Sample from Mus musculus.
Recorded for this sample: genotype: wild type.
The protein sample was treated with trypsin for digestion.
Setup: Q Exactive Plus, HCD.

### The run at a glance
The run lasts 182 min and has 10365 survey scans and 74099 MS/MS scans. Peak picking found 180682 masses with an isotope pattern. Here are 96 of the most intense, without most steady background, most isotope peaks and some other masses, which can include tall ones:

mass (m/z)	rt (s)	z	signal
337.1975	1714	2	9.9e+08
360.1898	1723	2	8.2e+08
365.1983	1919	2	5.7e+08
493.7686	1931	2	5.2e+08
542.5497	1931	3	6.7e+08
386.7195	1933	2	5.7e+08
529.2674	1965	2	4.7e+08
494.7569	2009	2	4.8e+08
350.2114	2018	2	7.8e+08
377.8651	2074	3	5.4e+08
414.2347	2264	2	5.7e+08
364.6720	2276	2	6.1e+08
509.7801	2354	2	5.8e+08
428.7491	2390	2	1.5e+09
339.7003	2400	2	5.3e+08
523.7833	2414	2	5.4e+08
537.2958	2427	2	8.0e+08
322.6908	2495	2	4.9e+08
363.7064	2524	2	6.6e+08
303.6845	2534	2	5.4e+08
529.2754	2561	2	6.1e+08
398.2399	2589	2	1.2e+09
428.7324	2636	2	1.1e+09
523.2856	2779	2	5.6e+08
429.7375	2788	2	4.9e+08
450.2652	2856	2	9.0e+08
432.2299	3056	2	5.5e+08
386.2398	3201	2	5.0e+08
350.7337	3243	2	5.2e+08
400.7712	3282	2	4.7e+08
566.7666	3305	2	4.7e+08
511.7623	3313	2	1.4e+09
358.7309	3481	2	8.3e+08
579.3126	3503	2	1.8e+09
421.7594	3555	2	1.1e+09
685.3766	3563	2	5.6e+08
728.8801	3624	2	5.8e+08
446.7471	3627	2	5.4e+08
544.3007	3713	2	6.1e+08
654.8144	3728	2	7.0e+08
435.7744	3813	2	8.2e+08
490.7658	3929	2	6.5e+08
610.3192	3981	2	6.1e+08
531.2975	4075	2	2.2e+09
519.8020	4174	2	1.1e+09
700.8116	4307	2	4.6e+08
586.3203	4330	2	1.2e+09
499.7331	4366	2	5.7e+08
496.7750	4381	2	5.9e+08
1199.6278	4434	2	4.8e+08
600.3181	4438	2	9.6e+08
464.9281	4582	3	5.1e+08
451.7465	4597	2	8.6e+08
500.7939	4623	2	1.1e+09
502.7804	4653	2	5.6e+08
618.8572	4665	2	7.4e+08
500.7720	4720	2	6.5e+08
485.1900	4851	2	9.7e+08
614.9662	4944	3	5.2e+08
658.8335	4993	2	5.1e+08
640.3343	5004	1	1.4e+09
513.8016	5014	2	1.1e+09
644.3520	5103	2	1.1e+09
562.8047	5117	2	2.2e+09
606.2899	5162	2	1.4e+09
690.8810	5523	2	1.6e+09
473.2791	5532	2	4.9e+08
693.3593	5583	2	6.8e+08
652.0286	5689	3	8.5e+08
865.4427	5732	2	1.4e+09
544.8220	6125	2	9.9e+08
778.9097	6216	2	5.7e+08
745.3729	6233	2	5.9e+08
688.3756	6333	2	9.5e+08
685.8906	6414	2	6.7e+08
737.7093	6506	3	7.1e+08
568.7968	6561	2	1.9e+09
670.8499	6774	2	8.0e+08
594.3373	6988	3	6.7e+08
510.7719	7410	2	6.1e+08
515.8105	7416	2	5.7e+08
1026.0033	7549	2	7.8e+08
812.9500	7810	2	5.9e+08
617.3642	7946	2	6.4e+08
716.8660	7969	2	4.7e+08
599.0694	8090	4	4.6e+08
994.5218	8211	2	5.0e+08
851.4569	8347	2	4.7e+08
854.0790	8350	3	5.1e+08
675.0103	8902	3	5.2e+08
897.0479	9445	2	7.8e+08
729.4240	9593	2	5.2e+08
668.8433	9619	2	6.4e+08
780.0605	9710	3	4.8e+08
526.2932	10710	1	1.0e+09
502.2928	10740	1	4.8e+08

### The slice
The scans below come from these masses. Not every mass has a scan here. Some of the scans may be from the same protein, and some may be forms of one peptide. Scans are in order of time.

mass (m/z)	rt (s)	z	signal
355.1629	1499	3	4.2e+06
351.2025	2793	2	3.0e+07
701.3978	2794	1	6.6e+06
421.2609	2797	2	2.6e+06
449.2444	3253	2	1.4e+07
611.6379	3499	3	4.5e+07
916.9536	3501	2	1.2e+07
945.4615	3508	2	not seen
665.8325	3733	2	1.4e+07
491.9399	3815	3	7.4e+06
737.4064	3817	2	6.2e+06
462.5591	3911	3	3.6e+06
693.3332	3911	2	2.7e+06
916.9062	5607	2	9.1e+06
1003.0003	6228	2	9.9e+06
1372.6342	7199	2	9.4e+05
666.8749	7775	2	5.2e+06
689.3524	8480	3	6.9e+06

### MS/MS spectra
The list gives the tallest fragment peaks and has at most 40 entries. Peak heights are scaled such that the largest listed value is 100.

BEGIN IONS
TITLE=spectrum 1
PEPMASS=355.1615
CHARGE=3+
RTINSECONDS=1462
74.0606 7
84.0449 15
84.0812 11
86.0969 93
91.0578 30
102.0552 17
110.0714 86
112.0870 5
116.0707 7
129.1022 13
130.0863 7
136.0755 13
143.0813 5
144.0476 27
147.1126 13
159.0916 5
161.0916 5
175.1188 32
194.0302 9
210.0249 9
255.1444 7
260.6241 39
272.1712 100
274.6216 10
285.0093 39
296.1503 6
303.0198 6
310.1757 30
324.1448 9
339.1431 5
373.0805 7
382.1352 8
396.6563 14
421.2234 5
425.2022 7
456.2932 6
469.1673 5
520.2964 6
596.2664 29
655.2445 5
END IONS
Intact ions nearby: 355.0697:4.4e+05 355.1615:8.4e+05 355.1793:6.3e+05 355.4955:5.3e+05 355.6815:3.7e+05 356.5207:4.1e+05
Interpretation: HWSHEDPR - 99%
Annotation: y2 (272.1712); H immonium (110.0714); y1 (175.1188); E immonium (102.0552); E-H2O immonium (84.0449); b6²⁺ (396.6563); b4²⁺ (274.6216); b2 (324.1448); internal HED (382.1352); y2-NH3 (255.1444); a2 (296.1503); b5²⁺ (339.1431); W immonium (159.0916); R-NH3 immonium (112.0870); internal SHED (469.1673)

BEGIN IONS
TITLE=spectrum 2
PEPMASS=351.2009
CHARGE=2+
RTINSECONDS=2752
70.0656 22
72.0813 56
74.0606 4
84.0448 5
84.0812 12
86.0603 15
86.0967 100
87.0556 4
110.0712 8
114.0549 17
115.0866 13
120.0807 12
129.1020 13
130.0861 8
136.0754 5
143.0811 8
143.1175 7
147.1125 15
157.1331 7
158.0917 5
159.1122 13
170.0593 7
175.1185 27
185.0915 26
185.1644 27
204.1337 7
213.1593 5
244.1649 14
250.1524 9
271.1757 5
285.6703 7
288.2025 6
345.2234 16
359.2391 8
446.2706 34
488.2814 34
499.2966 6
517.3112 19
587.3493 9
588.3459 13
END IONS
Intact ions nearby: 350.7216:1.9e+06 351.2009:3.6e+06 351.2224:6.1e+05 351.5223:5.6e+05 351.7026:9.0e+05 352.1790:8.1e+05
Interpretation: SPASLAR - 90%
Annotation: L/I immonium (86.0967); y4 (446.2706); y1 (175.1185); b2 (185.0915); P immonium (70.0656); y5 (517.3112); y5-H2O²⁺ (250.1524); y3 (359.2391); y5-H2O (499.2966); y1-NH3 (158.0917)

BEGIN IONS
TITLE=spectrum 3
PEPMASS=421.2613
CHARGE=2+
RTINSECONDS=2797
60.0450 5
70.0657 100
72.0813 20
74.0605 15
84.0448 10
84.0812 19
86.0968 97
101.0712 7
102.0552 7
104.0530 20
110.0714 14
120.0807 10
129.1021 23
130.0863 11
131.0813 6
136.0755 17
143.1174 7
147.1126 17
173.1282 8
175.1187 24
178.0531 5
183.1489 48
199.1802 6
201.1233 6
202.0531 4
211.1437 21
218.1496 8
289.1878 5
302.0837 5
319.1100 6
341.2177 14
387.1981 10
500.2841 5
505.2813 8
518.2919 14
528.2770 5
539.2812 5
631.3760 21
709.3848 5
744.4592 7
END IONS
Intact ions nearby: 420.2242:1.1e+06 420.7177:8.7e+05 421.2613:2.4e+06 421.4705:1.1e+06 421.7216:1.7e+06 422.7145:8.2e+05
Interpretation: PLLGTAAAK - 99%
Annotation: P immonium (70.0657); L/I immonium (86.0968); a2 (183.1489); y1-H2O (129.1021); b2 (211.1437); y7 (631.3760); K-NH3 immonium (84.0812); y1 (147.1126); T immonium (74.0605); y6 (518.2919); y1-NH3 (130.0863); y2 (218.1496); y8 (744.4592); y2-NH3 (201.1233); y3 (289.1878); y6-H2O (500.2841)

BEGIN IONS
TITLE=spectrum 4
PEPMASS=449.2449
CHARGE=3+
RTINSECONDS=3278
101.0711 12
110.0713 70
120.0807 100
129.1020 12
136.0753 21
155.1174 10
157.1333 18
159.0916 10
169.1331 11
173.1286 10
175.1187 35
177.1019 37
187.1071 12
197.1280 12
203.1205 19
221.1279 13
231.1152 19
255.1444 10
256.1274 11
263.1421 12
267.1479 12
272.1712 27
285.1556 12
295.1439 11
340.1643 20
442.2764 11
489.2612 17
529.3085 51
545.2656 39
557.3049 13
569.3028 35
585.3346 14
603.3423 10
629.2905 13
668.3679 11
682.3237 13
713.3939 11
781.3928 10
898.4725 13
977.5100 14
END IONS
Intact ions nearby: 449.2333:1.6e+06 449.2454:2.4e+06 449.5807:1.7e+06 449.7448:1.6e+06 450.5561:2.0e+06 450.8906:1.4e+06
Interpretation: PSALPVVHPASDR - 99%
Annotation: H immonium (110.0713); y5 (545.2656); y1 (175.1187); y9²⁺ (489.2612); y9 (977.5100); y6 (682.3237); b3 (256.1274); y7 (781.3928)

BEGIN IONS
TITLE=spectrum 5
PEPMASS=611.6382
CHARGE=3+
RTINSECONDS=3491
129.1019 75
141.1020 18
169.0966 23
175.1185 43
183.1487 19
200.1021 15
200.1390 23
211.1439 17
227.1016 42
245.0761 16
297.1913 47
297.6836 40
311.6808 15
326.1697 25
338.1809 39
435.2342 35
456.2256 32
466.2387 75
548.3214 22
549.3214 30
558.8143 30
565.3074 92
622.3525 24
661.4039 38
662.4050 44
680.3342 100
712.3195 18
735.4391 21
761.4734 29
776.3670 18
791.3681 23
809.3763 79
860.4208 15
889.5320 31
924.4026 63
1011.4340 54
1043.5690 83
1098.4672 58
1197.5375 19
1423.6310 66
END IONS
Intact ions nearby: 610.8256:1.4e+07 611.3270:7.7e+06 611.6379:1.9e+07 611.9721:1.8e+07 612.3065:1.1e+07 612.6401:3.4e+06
Interpretation: LPAKPEVSSDEDVQYR - 99%
Annotation: y5 (680.3342); y4 (565.3074); y6 (809.3763); y3 (466.2387); y12 (1423.6310); y7 (924.4026); y9 (1098.4672); y8 (1011.4340); internal PAK (297.1913); y1 (175.1185); internal PE (227.1016); y2 (338.1809); internal PEV (326.1697); internal PAKPEV (622.3525); internal PA (169.0966); internal AK (200.1390); y6-H2O (791.3681); b7 (735.4391); a2 (183.1487); y10 (1197.5375); y12²⁺ (712.3195); y13²⁺ (776.3670); internal PA-CO (141.1020); b2 (211.1439); internal DE (245.0761)

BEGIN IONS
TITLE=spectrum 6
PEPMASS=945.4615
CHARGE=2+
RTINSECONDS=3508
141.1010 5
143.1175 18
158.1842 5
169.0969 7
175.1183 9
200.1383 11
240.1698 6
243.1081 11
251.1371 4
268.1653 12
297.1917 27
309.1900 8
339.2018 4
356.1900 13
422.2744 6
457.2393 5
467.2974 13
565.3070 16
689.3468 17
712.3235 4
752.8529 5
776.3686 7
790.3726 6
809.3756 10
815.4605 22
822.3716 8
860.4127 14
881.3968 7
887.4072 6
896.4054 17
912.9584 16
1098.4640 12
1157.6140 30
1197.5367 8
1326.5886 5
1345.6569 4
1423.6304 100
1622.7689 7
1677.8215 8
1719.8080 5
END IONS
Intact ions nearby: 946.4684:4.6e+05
Compared with scan 5, this peptide measures about 57.02 Da heavier. The peaks in common include that scan's y1, y4, y6, y9, y10, y12, y12²⁺ and y13²⁺. Shifted by that mass: scan 5's b2 to 268.1653.
Interpretation: [Carbamidomethyl]-LPAKPEVSSDEDVQYR - 85%
Annotation: y12 (1423.6304); internal PAK (297.1917); a1 (143.1175); y4 (565.3070); y15²⁺ (860.4127); b4 (467.2974); y9 (1098.4640); b2 (268.1653); internal AK (200.1383); y6 (809.3756); y1 (175.1183); y10 (1197.5367); internal PA (169.0969); y13²⁺ (776.3686); y14 (1622.7689); a2 (240.1698); internal PA-CO (141.1010); y11 (1326.5886); y15 (1719.8080); y12²⁺ (712.3235); b3 (339.2018)

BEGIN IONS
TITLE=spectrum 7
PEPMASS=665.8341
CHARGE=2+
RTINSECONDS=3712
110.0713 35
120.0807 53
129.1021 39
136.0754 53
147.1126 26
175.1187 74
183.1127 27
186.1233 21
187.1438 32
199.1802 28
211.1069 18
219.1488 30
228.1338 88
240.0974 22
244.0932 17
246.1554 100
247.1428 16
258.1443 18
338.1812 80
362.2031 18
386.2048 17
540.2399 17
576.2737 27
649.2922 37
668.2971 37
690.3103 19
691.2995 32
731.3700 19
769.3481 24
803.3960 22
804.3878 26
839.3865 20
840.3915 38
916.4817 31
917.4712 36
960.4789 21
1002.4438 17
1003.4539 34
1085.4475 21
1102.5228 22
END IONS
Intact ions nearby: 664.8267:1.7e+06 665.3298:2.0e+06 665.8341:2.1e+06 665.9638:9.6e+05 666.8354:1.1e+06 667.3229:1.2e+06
Interpretation: EQLTQDLQEAR - 90%
Annotation: y2 (246.1554); y1 (175.1187); b2-H2O (240.0974); y8 (960.4789); y6 (731.3700)

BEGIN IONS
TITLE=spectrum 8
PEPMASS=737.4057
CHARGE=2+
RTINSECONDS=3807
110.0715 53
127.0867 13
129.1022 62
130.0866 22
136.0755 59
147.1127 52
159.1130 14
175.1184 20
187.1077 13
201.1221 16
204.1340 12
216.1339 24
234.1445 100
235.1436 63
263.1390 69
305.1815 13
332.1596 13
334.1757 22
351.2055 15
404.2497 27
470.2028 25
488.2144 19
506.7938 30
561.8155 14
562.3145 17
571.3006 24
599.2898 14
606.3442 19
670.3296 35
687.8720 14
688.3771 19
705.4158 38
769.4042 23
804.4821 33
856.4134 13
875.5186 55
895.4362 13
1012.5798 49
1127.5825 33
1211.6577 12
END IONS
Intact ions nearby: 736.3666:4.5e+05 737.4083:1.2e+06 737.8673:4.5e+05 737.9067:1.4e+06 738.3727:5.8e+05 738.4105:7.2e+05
Interpretation: VYAQHAVSTLGISK - 99%
Annotation: y2 (234.1445); b2 (263.1390); a2 (235.1436); y1-H2O (129.1022); Y immonium (136.0755); y9 (875.5186); H immonium (110.0715); y1 (147.1127); y10 (1012.5798); y7 (705.4158); b6 (670.3296); y8 (804.4821); b11 (1127.5825); y10²⁺ (506.7938); y4 (404.2497); a5 (571.3006); y2-H2O (216.1339); b7 (769.4042); b3 (334.1757); y1-NH3 (130.0866); y12²⁺ (606.3442); y13²⁺ 13C (688.3771); y11-H2O²⁺ 13C (562.3145); internal IS (201.1221); internal VS-CO (159.1130); b5 (599.2898); y13²⁺ (687.8720); y11-H2O²⁺ (561.8155); internal VS (187.1077)

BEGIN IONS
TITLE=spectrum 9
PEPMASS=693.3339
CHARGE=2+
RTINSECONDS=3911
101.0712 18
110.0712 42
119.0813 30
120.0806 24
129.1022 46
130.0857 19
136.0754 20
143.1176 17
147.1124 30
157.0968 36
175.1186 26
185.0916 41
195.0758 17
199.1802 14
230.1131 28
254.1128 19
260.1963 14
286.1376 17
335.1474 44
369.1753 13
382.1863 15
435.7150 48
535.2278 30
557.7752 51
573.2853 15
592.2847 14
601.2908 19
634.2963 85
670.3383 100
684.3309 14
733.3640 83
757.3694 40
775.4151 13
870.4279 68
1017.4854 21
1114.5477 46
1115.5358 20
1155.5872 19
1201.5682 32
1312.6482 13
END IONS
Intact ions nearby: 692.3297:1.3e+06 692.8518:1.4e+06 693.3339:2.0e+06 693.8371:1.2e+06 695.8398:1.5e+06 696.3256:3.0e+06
Interpretation: SPSPFHVVAEC[Carbamidomethyl]R - 99%
Annotation: y5 (634.2963); y6 (733.3640); y7 (870.4279); y9²⁺ (557.7752); y7²⁺ (435.7150); y9 (1114.5477); y2 (335.1474); H immonium (110.0712); b2 (185.0916); a2 (157.0968); y10 (1201.5682); y4 (535.2278); y1 (175.1186); F immonium (120.0806); y8 (1017.4854); b3-H2O (254.1128); y10²⁺ (601.2908); internal PFH (382.1863); precursor-H2O²⁺ (684.3309); y10-H2O²⁺ (592.2847); b4 (369.1753)

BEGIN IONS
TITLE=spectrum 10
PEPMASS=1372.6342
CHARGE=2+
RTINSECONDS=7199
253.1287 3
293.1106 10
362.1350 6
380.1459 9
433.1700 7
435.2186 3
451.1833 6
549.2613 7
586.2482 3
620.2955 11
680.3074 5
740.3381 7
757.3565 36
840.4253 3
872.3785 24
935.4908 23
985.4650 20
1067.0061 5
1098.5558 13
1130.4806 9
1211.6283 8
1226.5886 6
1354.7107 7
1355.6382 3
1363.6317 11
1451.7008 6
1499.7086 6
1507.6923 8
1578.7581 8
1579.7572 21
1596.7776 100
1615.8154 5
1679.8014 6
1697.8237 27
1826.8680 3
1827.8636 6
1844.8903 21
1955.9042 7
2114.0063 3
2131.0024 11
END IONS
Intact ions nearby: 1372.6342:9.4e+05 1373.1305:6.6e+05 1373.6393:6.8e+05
Interpretation: YESAYGTQFTPC[Carbamidomethyl]QLLLDHANNSSK - 99%
Annotation: y14 (1596.7776); y7 (757.3565); y15 (1697.8237); y8 (872.3785); y16 (1844.8903); y14-NH3 (1579.7572); y9 (985.4650); y10 (1098.5558); y6 (620.2955); precursor-H2O²⁺ (1363.6317); y19 (2131.0024); b2 (293.1106); b10-H2O (1130.4806); b3 (380.1459); y11 (1211.6283); y14-H2O (1578.7581); y17-NH3 (1955.9042); y7-NH3 (740.3381); y5 (549.2613); b4-H2O (433.1700); y15-H2O (1679.8014); y16-NH3 (1827.8636); y13 (1499.7086); b4 (451.1833); y22²⁺ (1226.5886); b3-H2O (362.1350); y4 (435.2186); y19-NH3 (2114.0063); y16-H2O (1826.8680); y15-H2O²⁺ (840.4253)

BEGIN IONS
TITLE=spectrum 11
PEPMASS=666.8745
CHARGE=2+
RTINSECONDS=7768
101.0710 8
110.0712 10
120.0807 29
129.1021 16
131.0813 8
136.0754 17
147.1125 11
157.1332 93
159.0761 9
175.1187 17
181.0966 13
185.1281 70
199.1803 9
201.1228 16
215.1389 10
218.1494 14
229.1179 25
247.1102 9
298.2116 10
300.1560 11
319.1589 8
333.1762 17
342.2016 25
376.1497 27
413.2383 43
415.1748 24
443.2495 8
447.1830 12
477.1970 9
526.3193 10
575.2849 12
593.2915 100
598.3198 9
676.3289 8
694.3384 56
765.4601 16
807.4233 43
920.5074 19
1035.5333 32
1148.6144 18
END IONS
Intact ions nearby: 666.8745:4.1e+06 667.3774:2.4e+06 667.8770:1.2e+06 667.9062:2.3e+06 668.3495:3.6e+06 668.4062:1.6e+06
Interpretation: AIIDILTPYDAK - 99%
Annotation: y5 (593.2915); a2 (157.1332); b2 (185.1281); y6 (694.3384); y7 (807.4233); b4 (413.2383); y9 (1035.5333); internal PYD (376.1497); internal IID (342.2016); internal ID (229.1179); y8 (920.5074); y10 (1148.6144); Y immonium (136.0754); y3 (333.1762); y1-H2O (129.1021); y2-NH3 (201.1228); y2 (218.1494); y5-H2O (575.2849); internal PYDA (447.1830); y1 (147.1125); b3 (298.2116); internal LT (215.1389); b5 (526.3193); internal TPYD (477.1970); internal DILT (443.2495); y6-H2O (676.3289)

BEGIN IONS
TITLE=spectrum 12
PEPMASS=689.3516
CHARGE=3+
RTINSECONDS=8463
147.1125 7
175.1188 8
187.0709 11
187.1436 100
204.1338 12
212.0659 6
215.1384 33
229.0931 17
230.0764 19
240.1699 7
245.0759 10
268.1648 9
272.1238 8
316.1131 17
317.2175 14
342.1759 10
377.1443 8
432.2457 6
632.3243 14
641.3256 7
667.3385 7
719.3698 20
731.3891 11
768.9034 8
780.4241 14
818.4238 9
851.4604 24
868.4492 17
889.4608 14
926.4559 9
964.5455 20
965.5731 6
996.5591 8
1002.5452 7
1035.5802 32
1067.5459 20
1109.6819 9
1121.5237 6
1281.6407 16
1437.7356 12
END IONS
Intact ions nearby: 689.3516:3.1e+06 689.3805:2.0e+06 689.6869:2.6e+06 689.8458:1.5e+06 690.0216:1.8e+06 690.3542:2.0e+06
Interpretation: TLADEVGVDVAQHVAEDLGK - 99%
Annotation: a2 (187.1436); b2 (215.1384); y14²⁺ (719.3698); y10 (1067.5459); internal ADE (316.1131); y8 (868.4492); y12 (1281.6407); y6 (632.3243); y3 (317.2175); y2 (204.1338); y14 (1437.7356); internal AD (187.0709); y7 (731.3891); internal DE (245.0759); b3-H2O (268.1648); y18²⁺ (926.4559); y15²⁺ (768.9034); internal GVD (272.1238); y1 (147.1125); y12²⁺ (641.3256); y4 (432.2457)

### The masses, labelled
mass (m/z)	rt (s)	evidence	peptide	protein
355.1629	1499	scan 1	HWSHEDPR	Nipsnap3b
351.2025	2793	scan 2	SPASLAR	Dnpep
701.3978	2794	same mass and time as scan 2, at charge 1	SPASLAR	Dnpep
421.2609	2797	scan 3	PLLGTAAAK	RIKEN cDNA D430041D05 gene (A0A2R8VKG2)
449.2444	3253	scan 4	PSALPVVHPASDR	RIKEN cDNA D430041D05 gene (A0A2R8VKG2)
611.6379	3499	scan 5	LPAKPEVSSDEDVQYR	Hadha
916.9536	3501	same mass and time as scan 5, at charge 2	LPAKPEVSSDEDVQYR	Hadha
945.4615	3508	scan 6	[Carbamidomethyl]-LPAKPEVSSDEDVQYR	Hadha
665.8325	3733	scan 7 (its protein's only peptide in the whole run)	EQLTQDLQEAR	Gripap1 (rests on one peptide)
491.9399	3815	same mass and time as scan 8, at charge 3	VYAQHAVSTLGISK	Hsdl1
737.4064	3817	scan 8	VYAQHAVSTLGISK	Hsdl1
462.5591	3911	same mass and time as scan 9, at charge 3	SPSPFHVVAEC[Carbamidomethyl]R	Dnpep
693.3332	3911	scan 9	SPSPFHVVAEC[Carbamidomethyl]R	Dnpep
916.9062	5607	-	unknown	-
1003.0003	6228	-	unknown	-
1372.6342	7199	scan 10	YESAYGTQFTPC[Carbamidomethyl]QLLLDHANNSSK	Hadha
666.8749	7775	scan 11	AIIDILTPYDAK	Pip4k2b
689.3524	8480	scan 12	TLADEVGVDVAQHVAEDLGK	Hadha

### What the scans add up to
- Scans 2 and 9: 2 peptides of Aspartyl aminopeptidase (Dnpep, Q9Z2W0). These scans cover residues 26-37 and 280-286 of its 473 residues.
- Scans 3 and 4: 2 peptides of RIKEN cDNA D430041D05 gene (D430041D05Rik, A0A2R8VKG2). These scans cover residues 1390-1398 and 1618-1630 of its 2099 residues.
- Scans 5, 6, 10 and 12: 3 peptides of Trifunctional enzyme subunit alpha, mitochondrial (Hadha, Q8BMS1). These scans cover residues 586-605, 661-676 and 736-759 of its 763 residues.